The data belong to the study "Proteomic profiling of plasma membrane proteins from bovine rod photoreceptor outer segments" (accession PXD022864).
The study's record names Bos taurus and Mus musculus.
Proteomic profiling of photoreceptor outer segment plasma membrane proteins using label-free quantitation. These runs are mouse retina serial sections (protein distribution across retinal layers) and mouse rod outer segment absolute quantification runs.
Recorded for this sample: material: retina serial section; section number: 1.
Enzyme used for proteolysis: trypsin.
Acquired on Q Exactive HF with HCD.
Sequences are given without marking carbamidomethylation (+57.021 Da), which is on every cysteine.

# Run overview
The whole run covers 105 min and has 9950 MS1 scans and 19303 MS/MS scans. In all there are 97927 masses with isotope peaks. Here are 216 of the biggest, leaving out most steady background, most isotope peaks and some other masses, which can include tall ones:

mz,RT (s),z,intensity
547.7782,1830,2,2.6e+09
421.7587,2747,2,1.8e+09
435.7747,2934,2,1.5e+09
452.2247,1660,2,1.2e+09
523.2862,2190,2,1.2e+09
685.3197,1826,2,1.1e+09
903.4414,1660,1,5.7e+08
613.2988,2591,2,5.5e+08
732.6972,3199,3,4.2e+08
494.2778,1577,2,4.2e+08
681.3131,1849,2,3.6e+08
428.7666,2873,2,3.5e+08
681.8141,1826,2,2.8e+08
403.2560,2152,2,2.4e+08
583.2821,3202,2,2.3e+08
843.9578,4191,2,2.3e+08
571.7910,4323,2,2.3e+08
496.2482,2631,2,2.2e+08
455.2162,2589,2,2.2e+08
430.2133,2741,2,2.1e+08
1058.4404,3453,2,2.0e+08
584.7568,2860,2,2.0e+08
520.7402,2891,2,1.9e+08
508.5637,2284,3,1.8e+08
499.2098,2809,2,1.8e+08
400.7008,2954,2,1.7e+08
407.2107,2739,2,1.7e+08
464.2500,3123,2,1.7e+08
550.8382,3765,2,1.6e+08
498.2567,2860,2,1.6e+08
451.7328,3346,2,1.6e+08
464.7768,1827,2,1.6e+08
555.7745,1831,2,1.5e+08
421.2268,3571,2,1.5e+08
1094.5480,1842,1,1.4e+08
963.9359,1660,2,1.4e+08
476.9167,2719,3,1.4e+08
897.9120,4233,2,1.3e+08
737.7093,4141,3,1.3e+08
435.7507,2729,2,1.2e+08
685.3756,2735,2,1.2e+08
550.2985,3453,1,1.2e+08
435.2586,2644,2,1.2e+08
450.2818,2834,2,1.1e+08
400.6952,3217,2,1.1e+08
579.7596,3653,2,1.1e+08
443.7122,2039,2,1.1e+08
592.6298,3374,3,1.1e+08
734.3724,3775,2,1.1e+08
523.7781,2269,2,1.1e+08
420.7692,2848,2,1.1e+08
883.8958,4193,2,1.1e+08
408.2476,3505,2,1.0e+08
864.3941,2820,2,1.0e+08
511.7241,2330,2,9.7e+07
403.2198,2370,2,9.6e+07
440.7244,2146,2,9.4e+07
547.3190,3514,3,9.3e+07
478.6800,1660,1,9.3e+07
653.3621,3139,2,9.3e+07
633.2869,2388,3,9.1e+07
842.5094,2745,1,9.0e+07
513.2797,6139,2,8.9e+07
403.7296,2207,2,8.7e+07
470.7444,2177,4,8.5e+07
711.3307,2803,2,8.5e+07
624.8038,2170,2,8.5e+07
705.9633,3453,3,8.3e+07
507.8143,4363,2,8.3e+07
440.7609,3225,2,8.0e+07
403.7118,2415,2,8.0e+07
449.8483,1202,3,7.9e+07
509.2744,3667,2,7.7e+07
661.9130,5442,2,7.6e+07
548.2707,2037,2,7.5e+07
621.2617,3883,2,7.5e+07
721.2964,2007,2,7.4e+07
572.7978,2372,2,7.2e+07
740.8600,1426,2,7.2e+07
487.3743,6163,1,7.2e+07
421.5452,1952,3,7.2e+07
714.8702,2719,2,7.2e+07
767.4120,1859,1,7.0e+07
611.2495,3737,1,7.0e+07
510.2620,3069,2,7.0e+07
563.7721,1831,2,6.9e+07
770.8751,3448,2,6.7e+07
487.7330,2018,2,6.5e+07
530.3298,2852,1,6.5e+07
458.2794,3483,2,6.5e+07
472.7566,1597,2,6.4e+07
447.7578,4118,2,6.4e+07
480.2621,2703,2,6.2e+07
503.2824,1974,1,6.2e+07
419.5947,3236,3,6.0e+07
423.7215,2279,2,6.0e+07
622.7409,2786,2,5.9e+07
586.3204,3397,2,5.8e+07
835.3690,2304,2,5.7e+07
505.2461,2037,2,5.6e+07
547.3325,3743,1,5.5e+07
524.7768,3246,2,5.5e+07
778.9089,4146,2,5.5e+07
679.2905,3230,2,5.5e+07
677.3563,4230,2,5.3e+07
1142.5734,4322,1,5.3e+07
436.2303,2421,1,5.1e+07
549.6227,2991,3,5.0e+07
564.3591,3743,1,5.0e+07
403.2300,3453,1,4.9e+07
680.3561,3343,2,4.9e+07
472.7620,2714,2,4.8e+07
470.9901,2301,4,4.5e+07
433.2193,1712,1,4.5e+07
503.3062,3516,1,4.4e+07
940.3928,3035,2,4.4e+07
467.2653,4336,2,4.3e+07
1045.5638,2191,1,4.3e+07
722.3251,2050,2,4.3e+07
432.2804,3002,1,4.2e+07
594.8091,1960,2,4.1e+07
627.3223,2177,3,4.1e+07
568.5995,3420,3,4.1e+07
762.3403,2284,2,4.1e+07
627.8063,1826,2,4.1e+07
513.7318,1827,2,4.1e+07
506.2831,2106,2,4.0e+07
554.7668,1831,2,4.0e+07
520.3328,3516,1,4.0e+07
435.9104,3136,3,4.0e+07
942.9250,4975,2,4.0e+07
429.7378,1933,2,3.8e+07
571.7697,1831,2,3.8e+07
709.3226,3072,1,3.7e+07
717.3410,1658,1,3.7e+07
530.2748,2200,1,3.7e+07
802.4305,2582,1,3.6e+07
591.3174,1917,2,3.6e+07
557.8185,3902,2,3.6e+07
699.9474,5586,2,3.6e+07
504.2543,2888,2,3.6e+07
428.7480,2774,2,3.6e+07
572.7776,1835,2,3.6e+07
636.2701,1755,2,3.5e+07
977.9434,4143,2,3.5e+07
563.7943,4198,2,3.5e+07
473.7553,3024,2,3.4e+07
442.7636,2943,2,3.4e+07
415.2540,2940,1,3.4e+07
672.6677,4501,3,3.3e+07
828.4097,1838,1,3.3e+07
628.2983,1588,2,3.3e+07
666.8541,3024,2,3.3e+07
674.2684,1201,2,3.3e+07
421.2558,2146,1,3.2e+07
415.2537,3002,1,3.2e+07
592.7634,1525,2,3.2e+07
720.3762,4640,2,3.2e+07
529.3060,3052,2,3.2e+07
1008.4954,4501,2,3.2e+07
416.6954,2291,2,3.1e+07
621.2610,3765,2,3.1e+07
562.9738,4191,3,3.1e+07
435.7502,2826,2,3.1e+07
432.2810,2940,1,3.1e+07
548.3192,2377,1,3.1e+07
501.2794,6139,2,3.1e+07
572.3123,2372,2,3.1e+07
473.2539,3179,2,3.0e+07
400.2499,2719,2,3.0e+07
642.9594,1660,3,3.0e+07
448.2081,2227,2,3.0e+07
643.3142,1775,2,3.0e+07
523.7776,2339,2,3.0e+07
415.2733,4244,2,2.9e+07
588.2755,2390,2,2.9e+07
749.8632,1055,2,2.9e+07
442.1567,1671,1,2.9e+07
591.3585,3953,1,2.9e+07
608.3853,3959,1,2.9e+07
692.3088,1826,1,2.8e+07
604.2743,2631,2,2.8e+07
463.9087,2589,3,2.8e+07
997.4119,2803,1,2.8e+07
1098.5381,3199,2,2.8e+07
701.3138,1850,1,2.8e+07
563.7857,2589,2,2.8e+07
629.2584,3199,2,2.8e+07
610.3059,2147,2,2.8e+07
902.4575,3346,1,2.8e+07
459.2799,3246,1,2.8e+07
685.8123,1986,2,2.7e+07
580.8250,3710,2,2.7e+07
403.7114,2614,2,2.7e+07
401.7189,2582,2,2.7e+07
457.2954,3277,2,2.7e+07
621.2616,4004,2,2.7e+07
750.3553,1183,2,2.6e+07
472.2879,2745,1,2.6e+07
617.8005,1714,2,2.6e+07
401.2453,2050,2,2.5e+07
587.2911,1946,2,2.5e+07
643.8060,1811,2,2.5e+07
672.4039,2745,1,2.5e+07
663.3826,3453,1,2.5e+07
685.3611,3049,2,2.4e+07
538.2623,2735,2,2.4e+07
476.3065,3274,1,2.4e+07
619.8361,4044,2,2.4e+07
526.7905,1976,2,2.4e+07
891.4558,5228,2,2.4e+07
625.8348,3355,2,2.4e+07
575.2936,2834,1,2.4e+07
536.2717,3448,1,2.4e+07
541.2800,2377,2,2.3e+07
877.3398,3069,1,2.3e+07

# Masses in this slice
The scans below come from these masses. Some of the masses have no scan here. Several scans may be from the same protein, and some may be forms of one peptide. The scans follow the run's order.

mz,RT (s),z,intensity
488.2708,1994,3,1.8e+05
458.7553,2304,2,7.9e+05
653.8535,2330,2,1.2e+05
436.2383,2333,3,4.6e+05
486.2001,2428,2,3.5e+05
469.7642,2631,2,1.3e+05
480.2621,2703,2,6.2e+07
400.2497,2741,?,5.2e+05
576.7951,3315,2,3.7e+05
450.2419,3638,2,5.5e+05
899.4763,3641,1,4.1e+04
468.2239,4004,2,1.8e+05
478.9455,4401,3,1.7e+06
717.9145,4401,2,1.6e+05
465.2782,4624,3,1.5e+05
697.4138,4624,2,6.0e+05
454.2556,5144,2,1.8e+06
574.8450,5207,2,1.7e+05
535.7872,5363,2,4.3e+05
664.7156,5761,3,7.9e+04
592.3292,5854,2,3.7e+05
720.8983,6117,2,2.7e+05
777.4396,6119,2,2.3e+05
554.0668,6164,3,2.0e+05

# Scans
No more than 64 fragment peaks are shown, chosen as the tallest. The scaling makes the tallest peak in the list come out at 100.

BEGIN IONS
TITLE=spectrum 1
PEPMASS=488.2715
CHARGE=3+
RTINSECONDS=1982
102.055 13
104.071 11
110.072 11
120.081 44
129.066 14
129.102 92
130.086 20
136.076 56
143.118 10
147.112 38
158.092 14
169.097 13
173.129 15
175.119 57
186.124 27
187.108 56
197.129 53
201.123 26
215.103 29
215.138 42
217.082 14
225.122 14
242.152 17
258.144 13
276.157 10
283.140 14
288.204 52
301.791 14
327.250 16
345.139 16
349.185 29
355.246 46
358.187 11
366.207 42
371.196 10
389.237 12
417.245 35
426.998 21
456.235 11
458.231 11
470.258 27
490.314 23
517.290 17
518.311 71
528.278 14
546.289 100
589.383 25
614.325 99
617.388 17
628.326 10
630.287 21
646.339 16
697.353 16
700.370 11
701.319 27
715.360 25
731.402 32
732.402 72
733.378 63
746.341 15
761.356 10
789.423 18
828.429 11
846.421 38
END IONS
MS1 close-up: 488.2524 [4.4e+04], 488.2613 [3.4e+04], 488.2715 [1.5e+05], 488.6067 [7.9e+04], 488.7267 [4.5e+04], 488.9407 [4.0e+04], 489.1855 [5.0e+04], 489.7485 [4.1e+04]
Identified fragments:
175.119	y1
288.204	y2
417.245	y3
546.289	y4
731.402	y6
366.207	y6++
846.421	y7
355.246	b3
518.311	b4
732.402	b6
789.423	b7
158.092	y1-NH3
528.278	y4-H2O
828.429	y7-H2O
120.081	b2-NH3++
358.187	b6-NH3++
327.250	a3
490.314	a4
186.124	GK internal
187.108	VD-CO internal
215.103	VD internal
258.144	KE internal
102.055	imm. E
136.076	imm. Y
Putative peptide: RVVYVDGKEEIR
Certainty: very strong, 99%
Competing matches: nothing close
Source protein: Fas apoptotic inhibitory molecule 1 (Faim, Q9WUD8)

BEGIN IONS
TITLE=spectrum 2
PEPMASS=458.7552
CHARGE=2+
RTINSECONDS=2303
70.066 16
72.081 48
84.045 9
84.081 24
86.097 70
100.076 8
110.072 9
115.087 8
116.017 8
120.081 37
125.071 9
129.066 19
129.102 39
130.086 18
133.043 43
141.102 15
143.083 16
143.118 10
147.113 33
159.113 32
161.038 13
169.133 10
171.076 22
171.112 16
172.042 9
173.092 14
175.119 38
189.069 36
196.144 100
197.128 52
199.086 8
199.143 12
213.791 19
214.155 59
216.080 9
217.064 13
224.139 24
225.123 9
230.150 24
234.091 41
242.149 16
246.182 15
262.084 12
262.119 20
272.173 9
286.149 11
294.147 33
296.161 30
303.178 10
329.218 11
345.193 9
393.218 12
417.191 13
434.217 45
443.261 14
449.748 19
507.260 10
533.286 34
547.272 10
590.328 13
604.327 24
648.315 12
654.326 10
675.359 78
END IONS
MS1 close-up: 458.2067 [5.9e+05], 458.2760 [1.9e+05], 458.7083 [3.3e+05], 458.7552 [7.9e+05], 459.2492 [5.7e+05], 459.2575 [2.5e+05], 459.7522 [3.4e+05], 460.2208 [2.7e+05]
Identified fragments:
175.119	y1
303.178	y2
434.217	y3
533.286	y4
604.327	y5
675.359	y6
242.149	b2
286.149	y2-NH3
417.191	y3-NH3
224.139	b2-H2O
225.123	b2-NH3
296.161	b3-NH3
214.155	a2
449.748	precursor-H2O++
72.081	imm. V
84.045	imm. Q-NH3
86.097	imm. L/I
Putative peptide: QIAAVMQR
Certainty: very strong, 99%
Competing matches: nothing close
Source protein: Aspartate aminotransferase, cytoplasmic (Got1, P05201)

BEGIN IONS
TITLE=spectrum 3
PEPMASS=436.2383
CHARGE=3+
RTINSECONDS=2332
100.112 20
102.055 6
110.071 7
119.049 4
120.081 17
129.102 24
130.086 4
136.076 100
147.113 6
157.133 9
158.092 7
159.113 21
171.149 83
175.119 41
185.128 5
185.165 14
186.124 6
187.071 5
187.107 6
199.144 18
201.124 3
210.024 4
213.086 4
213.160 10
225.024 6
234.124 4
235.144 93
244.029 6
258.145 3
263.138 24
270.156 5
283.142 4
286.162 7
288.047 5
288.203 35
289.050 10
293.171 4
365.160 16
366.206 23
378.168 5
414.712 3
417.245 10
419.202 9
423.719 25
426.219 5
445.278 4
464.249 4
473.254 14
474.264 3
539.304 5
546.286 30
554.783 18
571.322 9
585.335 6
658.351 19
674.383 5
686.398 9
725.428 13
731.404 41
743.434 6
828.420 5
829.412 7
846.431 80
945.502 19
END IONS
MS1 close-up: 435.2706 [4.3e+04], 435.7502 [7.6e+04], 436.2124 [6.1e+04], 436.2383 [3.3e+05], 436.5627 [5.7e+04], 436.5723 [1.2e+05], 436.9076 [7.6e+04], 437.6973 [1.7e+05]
Against scan 1, the neutral mass is about 156.10 Da lighter. The peaks in common include scan 1's y1, y2, y3, y4, y6, y6++ and y7. Moved by the same mass: that scan's b3 to 199.144 (b2 here).
Identified fragments:
175.119	y1
288.203	y2
417.245	y3
546.286	y4
674.383	y5
731.404	y6
366.206	y6++
846.431	y7
423.719	y7++
945.502	y8
473.254	y8++
554.783	y9++
199.144	b2
158.092	y1-NH3
828.420	y7-H2O
829.412	y7-NH3
414.712	y7-H2O++
464.249	y8-H2O++
171.149	a2
186.124	GK internal
235.144	VY-CO internal
258.145	KE internal
263.138	VY internal
378.168	YVD internal
102.055	imm. E
136.076	imm. Y
Putative peptide: VVYVDGKEEIR
Certainty: very strong, 99%
Competing matches: nothing close
Source protein: Fas apoptotic inhibitory molecule 1 (Faim, Q9WUD8)

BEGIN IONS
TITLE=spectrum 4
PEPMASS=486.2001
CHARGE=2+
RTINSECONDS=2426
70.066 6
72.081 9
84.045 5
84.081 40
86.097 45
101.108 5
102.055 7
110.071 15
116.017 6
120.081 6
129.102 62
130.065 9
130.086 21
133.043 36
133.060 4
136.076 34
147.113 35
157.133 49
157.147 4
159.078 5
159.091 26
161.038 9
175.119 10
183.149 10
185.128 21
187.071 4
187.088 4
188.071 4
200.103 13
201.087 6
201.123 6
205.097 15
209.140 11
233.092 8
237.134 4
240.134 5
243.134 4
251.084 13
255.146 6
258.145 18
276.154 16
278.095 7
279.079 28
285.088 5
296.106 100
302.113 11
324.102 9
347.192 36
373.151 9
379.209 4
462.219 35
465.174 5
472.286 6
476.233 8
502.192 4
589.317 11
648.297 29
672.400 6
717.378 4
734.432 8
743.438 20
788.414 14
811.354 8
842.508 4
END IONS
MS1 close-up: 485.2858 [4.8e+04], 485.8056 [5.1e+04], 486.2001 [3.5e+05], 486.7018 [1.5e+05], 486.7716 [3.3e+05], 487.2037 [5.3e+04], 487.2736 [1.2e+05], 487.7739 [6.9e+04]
Identified fragments:
147.113	y1
276.154	y2
347.192	y3
462.219	y4
648.297	y5
811.354	y6
324.102	b2
129.102	y1-H2O
130.086	y1-NH3
258.145	y2-H2O
133.043	a1
296.106	a2
159.078	DA-CO internal
187.071	DA internal
201.087	AE internal
302.113	WD internal
373.151	WDA internal
465.174	YWD internal
502.192	WDAE internal
84.045	imm. E-H2O
84.081	imm. K-NH3
101.108	imm. K
102.055	imm. E
136.076	imm. Y
159.091	imm. W
Putative peptide: CYWDAEK
Certainty: very strong, 99%
Competing matches: nothing close
Source protein: Aspartate aminotransferase, cytoplasmic (Got1, P05201)

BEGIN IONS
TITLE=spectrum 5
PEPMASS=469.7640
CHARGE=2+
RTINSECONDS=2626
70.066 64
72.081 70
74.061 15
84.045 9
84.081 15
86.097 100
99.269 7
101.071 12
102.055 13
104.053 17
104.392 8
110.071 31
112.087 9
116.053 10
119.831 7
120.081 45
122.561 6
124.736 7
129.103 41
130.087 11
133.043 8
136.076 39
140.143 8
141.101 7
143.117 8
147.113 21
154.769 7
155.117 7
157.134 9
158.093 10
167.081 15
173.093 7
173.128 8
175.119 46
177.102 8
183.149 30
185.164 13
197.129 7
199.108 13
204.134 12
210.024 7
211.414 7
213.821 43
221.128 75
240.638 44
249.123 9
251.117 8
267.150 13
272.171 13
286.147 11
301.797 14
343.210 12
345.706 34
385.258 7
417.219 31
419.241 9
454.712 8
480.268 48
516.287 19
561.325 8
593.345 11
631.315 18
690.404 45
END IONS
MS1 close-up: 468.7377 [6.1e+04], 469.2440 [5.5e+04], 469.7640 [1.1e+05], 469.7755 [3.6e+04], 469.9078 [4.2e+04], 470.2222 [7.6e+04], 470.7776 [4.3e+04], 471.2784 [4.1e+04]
Identified fragments:
175.119	y1
272.171	y2
343.210	y3
480.268	y4
240.638	y4++
593.345	y5
690.404	y6
345.706	y6++
419.241	y7++
249.123	b2
158.093	y1-NH3
74.061	a1
221.128	a2
70.066	imm. P
86.097	imm. L/I
110.071	imm. H
112.087	imm. R-NH3
120.081	imm. F
Putative peptide: TFPLHAPR
Certainty: very strong, 99%
Competing matches: nothing close
Source protein: Regulator of G-protein signaling 9-binding protein (Rgs9bp, Q148R9)

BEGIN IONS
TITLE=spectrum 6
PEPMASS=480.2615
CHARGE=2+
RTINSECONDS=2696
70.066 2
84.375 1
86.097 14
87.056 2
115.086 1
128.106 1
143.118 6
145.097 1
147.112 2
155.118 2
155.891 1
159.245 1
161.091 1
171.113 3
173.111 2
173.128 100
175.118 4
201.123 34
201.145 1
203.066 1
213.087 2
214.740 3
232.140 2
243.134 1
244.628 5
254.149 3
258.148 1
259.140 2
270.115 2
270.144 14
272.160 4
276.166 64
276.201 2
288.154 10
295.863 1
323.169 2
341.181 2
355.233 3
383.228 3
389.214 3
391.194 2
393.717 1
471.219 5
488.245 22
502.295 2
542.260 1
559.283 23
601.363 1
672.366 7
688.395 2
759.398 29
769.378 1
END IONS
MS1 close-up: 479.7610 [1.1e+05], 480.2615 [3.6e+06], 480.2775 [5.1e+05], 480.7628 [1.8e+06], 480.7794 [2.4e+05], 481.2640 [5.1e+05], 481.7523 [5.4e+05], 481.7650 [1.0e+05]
Identified fragments:
175.118	y1
276.166	y2
672.366	y6
759.398	y7
201.123	b2
288.154	b3
259.140	y2-NH3
270.144	b3-H2O
173.128	a2
70.066	imm. P
86.097	imm. L/I
Putative peptide: SLSTPPTTR
Certainty: moderate, 75%
Competing matches: nothing close
Source protein: Exonuclease 1 (EXO1, E1BF15, Bos taurus), if the peptide is right

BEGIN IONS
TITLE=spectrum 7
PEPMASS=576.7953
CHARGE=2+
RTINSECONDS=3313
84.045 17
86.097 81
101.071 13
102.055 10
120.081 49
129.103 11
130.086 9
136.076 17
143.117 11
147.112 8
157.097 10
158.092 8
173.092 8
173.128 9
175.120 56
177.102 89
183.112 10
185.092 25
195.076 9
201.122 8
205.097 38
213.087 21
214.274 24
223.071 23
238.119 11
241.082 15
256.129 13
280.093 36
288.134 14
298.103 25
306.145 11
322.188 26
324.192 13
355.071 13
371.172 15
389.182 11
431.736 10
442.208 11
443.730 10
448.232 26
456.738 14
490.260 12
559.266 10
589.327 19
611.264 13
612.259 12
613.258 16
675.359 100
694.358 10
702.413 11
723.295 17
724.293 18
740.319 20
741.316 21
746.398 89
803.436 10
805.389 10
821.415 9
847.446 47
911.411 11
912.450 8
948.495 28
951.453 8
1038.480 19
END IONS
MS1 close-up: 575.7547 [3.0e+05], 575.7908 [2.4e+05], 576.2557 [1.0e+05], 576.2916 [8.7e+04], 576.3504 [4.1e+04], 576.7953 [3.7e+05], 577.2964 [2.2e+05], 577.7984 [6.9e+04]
Identified fragments:
175.120	y1
448.232	y3
675.359	y5
746.398	y6
847.446	y7
948.495	y8
205.097	b2
306.145	b3
158.092	y1-NH3
559.266	y4-NH3
288.134	b3-H2O
389.182	b4-H2O
177.102	a2
173.092	TA internal
84.045	imm. Q-NH3
86.097	imm. L/I
101.071	imm. Q
120.081	imm. F
Putative peptide: GFTTAVQCLR
Certainty: very strong, 99%
Competing matches: nothing close
Source protein: 1-acyl-sn-glycerol-3-phosphate acyltransferase gamma (Agpat3, Q9D517)

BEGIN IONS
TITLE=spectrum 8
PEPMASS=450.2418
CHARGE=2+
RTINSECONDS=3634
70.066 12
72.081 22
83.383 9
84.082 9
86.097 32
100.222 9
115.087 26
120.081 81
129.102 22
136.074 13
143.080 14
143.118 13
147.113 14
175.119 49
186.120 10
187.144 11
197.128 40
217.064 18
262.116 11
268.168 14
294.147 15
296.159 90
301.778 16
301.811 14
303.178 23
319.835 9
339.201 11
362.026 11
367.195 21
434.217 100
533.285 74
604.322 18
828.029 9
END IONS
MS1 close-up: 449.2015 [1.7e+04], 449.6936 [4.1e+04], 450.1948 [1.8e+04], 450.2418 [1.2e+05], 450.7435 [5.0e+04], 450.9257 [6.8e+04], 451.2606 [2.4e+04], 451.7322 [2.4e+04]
Compared with scan 2, this peptide measures about 17.03 Da lighter. The peaks in common include that scan's y1, y2, y3, y4 and y5.
Identified fragments:
175.119	y1
303.178	y2
434.217	y3
533.285	y4
604.322	y5
296.159	b3
367.195	b4
197.128	a2
268.168	a3
339.201	a4
115.087	AA-CO internal
143.080	AA internal
72.081	imm. V
86.097	imm. L/I
Putative peptide: (-17.03)-QIAAVMQR
Certainty: very strong, 99%
Competing matches: nothing close
Source protein: Aspartate aminotransferase, cytoplasmic (Got1, P05201)

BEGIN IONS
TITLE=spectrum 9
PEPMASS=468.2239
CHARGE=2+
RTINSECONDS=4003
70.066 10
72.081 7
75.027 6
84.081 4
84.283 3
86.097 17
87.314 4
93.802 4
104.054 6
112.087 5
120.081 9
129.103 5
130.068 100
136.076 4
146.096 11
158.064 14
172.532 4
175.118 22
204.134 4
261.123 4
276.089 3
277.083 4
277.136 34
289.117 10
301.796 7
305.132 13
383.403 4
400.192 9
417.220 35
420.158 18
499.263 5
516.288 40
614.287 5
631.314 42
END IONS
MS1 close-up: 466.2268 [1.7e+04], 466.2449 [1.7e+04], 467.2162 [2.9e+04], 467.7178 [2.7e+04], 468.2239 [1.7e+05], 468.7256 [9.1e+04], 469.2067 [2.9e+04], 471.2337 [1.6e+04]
Identified fragments: nothing assigned
Putative peptide: no confident match

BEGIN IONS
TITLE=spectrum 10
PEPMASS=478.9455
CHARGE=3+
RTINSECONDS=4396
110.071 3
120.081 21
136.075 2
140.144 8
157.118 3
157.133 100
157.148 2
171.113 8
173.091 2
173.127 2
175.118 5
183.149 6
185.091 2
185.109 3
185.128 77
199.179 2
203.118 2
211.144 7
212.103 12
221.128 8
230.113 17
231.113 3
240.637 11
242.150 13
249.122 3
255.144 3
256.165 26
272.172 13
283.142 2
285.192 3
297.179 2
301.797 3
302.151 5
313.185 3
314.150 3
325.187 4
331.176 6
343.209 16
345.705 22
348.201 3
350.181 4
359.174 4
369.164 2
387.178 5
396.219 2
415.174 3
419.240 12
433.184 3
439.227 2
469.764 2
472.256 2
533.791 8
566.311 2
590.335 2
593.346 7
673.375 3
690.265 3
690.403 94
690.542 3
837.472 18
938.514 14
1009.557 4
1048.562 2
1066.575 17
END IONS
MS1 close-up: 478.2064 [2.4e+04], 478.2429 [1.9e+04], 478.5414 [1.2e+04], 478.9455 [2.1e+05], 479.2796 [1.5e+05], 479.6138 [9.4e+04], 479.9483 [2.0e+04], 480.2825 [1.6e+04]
Against scan 5, this peptide measures about 496.30 Da heavier. Shared peaks include that scan's y1, y2, y3, y4++, y5, y6, y6++ and y7++.
Identified fragments:
175.118	y1
272.172	y2
343.209	y3
240.637	y4++
593.346	y5
297.179	y5++
690.403	y6
345.705	y6++
837.472	y7
419.240	y7++
938.514	y8
469.764	y8++
1009.557	y9
1066.575	y10
533.791	y10++
590.335	y11++
185.128	b2
256.165	b3
255.144	y2-NH3
673.375	y6-NH3
1048.562	y10-H2O
157.133	a2
171.113	LG internal
173.091	AT internal
183.149	PL-CO internal
211.144	PL internal
212.103	GAT-H2O internal
221.128	TF-CO internal
230.113	GAT internal
231.113	TF-H2O internal
242.150	ALG internal
249.122	TF internal
313.185	ALGA internal
348.201	PLH internal
110.071	imm. H
120.081	imm. F
Putative peptide: ALALGATFPLHAPR
Certainty: very strong, 99%
Competing matches: nothing close
Source protein: Regulator of G-protein signaling 9-binding protein (Rgs9bp, Q148R9)

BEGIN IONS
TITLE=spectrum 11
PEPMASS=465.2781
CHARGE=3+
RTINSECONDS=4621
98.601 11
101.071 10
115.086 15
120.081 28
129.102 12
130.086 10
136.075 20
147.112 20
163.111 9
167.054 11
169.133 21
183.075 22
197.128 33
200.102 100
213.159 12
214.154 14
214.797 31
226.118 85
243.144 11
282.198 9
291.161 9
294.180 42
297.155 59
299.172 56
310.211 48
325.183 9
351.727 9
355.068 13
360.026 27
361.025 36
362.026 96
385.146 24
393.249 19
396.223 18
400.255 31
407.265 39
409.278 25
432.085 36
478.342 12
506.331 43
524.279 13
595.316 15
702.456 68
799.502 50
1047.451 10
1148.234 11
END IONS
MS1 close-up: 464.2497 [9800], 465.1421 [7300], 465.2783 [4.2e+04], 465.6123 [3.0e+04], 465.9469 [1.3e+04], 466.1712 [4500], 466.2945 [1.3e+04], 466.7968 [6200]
Identified fragments:
147.112	y1
294.180	y2
393.249	y3
197.128	y3++
506.331	y4
702.456	y6
351.727	y6++
799.502	y7
400.255	y7++
200.102	b2
299.172	b3
396.223	b4
524.279	b5
595.316	b6
129.102	y1-H2O
130.086	y1-NH3
183.075	b2-NH3
213.159	VL internal
226.118	PQ internal
297.155	PQA internal
310.211	PVL internal
325.183	QVP internal
407.265	PPVL internal
409.278	PVLV internal
101.071	imm. Q
120.081	imm. F
Putative peptide: AQVPQAPPVLVFK
Certainty: very strong, 99%
Competing matches: nothing close
Source protein: Aspartate aminotransferase, cytoplasmic (Got1, P05201)

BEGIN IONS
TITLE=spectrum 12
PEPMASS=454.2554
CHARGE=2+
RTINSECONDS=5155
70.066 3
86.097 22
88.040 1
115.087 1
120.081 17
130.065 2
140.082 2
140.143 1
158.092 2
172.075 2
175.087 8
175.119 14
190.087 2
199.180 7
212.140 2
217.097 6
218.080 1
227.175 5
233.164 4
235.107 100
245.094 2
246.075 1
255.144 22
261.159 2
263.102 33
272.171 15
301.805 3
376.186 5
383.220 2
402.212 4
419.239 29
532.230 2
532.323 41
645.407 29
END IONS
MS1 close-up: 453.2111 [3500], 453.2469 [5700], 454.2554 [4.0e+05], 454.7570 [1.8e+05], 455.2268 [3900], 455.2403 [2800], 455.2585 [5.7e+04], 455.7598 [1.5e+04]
Identified fragments:
175.119	y1
272.171	y2
419.239	y3
532.323	y4
645.407	y5
263.102	b2
376.186	b3
158.092	y1-NH3
255.144	y2-NH3
402.212	y3-NH3
245.094	b2-H2O
88.040	a1
235.107	a2
199.180	LL-CO internal
227.175	LL internal
233.164	FL-CO internal
261.159	FL internal
70.066	imm. P
86.097	imm. L/I
120.081	imm. F
Putative peptide: DFLLFPR
Certainty: very strong, 99%
Competing matches: nothing close
Source protein: Lens fiber major intrinsic protein (Mip, P51180)

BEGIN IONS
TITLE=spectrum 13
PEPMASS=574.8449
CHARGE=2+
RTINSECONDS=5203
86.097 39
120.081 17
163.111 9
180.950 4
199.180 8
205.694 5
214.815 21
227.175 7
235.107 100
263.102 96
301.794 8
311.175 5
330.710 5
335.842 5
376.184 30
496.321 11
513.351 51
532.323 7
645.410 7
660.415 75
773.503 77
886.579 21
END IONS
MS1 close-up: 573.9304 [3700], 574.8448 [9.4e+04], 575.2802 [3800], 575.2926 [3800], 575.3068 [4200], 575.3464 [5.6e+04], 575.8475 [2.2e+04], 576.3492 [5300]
Against scan 12, this peptide measures about 241.18 Da heavier. The peaks in common include that scan's b2 and b3. Shifted by that mass: that scan's y2 to 513.351 (y4 here), y3 to 660.415 (y5 here), y4 to 773.503 (y6 here), y5 to 886.579 (y7 here).
Identified fragments:
513.351	y4
660.415	y5
330.710	y5++
773.503	y6
886.579	y7
263.102	b2
376.184	b3
496.321	y4-NH3
235.107	a2
199.180	LL-CO internal
227.175	LL internal
86.097	imm. L/I
120.081	imm. F
Putative peptide: DFLLFPRLK
Certainty: very strong, 99%
Competing matches: nothing close
Source protein: Lens fiber major intrinsic protein (Mip, P51180)

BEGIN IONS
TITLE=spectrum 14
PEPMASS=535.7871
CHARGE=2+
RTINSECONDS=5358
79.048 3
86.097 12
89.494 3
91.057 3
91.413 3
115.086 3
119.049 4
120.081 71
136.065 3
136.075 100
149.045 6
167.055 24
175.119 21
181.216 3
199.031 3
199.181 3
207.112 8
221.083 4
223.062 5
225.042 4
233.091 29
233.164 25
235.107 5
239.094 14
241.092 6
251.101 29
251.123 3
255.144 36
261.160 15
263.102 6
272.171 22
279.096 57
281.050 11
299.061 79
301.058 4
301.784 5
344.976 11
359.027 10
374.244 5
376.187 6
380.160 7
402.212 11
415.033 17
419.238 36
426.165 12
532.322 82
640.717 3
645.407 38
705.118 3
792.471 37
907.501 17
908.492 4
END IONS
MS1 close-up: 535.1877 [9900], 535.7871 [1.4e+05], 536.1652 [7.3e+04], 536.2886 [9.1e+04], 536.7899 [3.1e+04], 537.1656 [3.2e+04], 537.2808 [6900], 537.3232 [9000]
Against scan 12, the neutral mass is about 163.06 Da heavier. Shared peaks include that scan's y1, y2, y3, y4 and y5. Shifted by that mass: scan 12's b2 to 426.165 (b3 here).
Identified fragments:
175.119	y1
272.171	y2
419.238	y3
532.322	y4
645.407	y5
792.471	y6
907.501	y7
279.096	b2
426.165	b3
255.144	y2-NH3
402.212	y3-NH3
251.101	a2
233.164	FL-CO internal
235.107	DF-CO internal
261.160	FL internal
263.102	DF internal
374.244	FLL internal
376.187	DFL internal
86.097	imm. L/I
120.081	imm. F
136.075	imm. Y
Putative peptide: YDFLLFPR
Certainty: very strong, 99%
Competing matches: nothing close
Source protein: Lens fiber major intrinsic protein (Mip, P51180)

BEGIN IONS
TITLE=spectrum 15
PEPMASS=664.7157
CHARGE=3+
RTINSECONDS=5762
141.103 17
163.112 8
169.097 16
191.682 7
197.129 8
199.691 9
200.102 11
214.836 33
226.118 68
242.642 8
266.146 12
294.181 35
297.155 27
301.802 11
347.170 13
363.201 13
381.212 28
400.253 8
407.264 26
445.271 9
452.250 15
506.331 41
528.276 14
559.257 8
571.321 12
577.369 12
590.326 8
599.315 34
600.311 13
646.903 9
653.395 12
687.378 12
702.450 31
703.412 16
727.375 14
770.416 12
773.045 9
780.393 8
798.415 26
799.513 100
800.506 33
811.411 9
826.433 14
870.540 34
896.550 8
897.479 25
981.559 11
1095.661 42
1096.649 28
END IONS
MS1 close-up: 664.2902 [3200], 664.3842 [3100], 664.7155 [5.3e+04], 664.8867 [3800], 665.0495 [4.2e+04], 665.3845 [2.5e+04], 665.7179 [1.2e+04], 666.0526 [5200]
Compared with scan 11, the neutral mass is about 598.31 Da heavier. The peaks in common include that scan's y2, y3++, y4, y6, y7 and y7++. Moved by the same mass: that scan's b2 to 798.415 (b8 here), b3 to 897.479 (b9 here).
Identified fragments:
294.181	y2
197.129	y3++
506.331	y4
702.450	y6
799.513	y7
400.253	y7++
870.540	y8
1095.661	y10
169.097	b2
266.146	b3
452.250	b5
599.315	b6
798.415	b8
897.479	b9
981.559	y9-NH3
780.393	b8-H2O
141.103	a2
571.321	a6
770.416	a8
200.102	AQ internal
226.118	PQ internal
297.155	PQA internal
347.170	FAQ internal
381.212	PPSV internal
407.264	PPVL internal
528.276	PPSVF internal
590.326	PQAPPV internal
653.395	PPVLVF internal
Putative peptide: APPSVFAQVPQAPPVLVFK
Certainty: very strong, 99%
Competing matches: nothing close
Source protein: Aspartate aminotransferase, cytoplasmic (Got1, P05201)

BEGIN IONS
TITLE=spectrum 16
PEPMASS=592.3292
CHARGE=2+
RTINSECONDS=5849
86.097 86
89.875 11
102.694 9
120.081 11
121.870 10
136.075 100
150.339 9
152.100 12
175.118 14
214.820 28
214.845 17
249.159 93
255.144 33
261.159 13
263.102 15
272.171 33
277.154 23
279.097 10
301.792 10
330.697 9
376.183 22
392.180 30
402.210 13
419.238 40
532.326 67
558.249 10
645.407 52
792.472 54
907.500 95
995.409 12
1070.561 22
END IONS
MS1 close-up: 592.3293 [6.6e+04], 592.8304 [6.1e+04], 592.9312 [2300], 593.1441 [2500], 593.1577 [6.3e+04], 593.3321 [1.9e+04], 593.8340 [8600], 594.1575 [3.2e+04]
Relative to scan 14, the neutral mass is about 113.08 Da heavier. The peaks in common include scan 14's y1, y2, y3, y4, y5, y6 and y7. Shifted by that mass: that scan's b2 to 392.180 (b3 here).
Identified fragments:
175.118	y1
272.171	y2
419.238	y3
532.326	y4
645.407	y5
792.472	y6
907.500	y7
1070.561	y8
277.154	b2
392.180	b3
255.144	y2-NH3
402.210	y3-NH3
249.159	a2
261.159	FL internal
263.102	DF internal
279.097	YD internal
376.183	DFL internal
86.097	imm. L/I
120.081	imm. F
136.075	imm. Y
Putative peptide: LYDFLLFPR
Certainty: very strong, 99%
Competing matches: nothing close
Source protein: Lens fiber major intrinsic protein (Mip, P51180)

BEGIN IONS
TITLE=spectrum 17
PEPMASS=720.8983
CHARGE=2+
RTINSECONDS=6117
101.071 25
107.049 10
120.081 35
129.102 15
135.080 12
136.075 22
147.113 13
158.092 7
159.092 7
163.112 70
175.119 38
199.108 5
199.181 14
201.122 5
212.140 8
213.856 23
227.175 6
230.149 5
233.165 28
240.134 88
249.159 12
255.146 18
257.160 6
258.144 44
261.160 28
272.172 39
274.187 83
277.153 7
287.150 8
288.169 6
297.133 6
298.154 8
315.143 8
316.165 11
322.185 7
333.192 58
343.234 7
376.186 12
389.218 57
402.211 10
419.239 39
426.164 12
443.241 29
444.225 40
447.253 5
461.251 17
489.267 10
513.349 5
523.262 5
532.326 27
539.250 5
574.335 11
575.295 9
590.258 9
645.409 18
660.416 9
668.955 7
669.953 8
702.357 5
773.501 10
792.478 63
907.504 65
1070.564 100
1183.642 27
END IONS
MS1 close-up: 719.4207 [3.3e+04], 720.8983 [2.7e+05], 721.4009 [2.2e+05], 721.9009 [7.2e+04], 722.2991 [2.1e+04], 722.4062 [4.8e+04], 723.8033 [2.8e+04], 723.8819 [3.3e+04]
Against scan 16, this peptide measures about 257.14 Da heavier. Shared peaks include that scan's y1, y2, y3, y4, y5, y6, y7 and y8.
Identified fragments:
175.119	y1
272.172	y2
419.239	y3
532.326	y4
645.409	y5
792.478	y6
907.504	y7
1070.564	y8
1183.642	y9
258.144	b3
158.092	y1-NH3
255.146	y2-NH3
402.211	y3-NH3
240.134	b3-H2O
230.149	a3
199.181	LL-CO internal
201.122	SL internal
227.175	LL internal
233.165	FL-CO internal
249.159	LY-CO internal
261.160	FL internal
277.153	LY internal
376.186	DFL internal
426.164	YDF internal
489.267	DFLL internal
539.250	LYDF internal
120.081	imm. F
136.075	imm. Y
Putative peptide: GSLLYDFLLFPR
Certainty: very strong, 99%
Competing matches: nothing close
Source protein: Lens fiber major intrinsic protein (Mip, P51180)

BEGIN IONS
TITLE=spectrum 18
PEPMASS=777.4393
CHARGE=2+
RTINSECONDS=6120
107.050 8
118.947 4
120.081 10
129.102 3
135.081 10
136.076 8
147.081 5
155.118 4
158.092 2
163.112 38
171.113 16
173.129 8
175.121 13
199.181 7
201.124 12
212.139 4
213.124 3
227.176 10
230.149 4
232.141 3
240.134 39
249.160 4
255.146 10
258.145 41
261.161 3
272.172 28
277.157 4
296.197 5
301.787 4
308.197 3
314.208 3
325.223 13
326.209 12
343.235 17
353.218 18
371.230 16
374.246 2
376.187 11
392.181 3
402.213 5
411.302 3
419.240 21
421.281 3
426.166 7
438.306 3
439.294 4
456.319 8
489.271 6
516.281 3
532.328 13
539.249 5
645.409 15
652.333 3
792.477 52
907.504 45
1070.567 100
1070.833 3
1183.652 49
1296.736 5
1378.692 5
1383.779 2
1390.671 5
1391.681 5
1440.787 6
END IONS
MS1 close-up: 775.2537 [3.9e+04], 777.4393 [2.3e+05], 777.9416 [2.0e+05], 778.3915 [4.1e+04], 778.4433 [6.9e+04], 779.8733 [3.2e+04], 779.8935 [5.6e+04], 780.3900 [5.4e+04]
Relative to scan 17, the neutral mass is about 113.08 Da heavier. Recurring here: that scan's y2, y3, y4, y5, y6, y7, y8 and y9. Moved by the same mass: scan 17's b3 to 371.230 (b4 here).
Identified fragments:
175.121	y1
272.172	y2
419.240	y3
532.328	y4
645.409	y5
792.477	y6
907.504	y7
1070.567	y8
1183.652	y9
1296.736	y10
1383.779	y11
1440.787	y12
171.113	b2
258.145	b3
371.230	b4
158.092	y1-NH3
255.146	y2-NH3
402.213	y3-NH3
240.134	b3-H2O
353.218	b4-H2O
230.149	a3
343.235	a4
173.129	SL-CO internal
199.181	LL-CO internal
201.124	SL internal
227.176	LL internal
249.160	LY-CO internal
261.161	FL internal
277.157	LY internal
296.197	SLL-H2O internal
314.208	SLL internal
374.246	FLL internal
376.187	DFL internal
392.181	LYD internal
426.166	YDF internal
489.271	DFLL internal
539.249	LYDF internal
120.081	imm. F
136.076	imm. Y
Putative peptide: LGSLLYDFLLFPR
Certainty: very strong, 99%
Competing matches: nothing close
Source protein: Lens fiber major intrinsic protein (Mip, P51180)

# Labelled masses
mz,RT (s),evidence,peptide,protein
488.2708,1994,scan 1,RVVYVDGKEEIR,Faim
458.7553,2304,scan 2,QIAAVMQR,Got1
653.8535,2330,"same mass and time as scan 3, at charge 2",VVYVDGKEEIR,Faim
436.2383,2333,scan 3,VVYVDGKEEIR,Faim
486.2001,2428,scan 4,CYWDAEK,Got1
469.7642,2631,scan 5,TFPLHAPR,Rgs9bp
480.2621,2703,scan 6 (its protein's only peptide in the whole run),SLSTPPTTR (uncertain),"EXO1, if the peptide is right (rests on one peptide)"
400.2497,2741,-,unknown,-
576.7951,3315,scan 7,GFTTAVQCLR,Agpat3
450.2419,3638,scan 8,(-17.03)-QIAAVMQR,Got1
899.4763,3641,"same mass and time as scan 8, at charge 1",(-17.03)-QIAAVMQR,Got1
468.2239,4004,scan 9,unknown,-
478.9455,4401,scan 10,ALALGATFPLHAPR,Rgs9bp
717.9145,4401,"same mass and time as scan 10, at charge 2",ALALGATFPLHAPR,Rgs9bp
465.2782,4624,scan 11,AQVPQAPPVLVFK,Got1
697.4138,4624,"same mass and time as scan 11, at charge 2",AQVPQAPPVLVFK,Got1
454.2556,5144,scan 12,DFLLFPR,Mip
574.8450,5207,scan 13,DFLLFPRLK,Mip
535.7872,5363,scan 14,YDFLLFPR,Mip
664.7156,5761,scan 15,APPSVFAQVPQAPPVLVFK,Got1
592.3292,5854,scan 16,LYDFLLFPR,Mip
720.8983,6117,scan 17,GSLLYDFLLFPR,Mip
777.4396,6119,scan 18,LGSLLYDFLLFPR,Mip
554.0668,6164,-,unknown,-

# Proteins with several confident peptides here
- Scans 1 and 3: 2 peptides of Fas apoptotic inhibitory molecule 1 (Faim, Q9WUD8). These scans cover residues 30-41 of its 179 residues.
- Scans 2, 4, 8, 11 and 15: 4 peptides of Aspartate aminotransferase, cytoplasmic (Got1, P05201). These scans cover residues 2-20, 160-166 and 208-215 of its 413 residues.
- Scans 5 and 10: 2 peptides of Regulator of G-protein signaling 9-binding protein (Rgs9bp, Q148R9). These scans cover residues 96-109 of its 237 residues.
- Scans 12, 13, 14, 16, 17 and 18: 6 peptides of Lens fiber major intrinsic protein (Mip, P51180). These scans cover residues 214-228 of its 263 residues.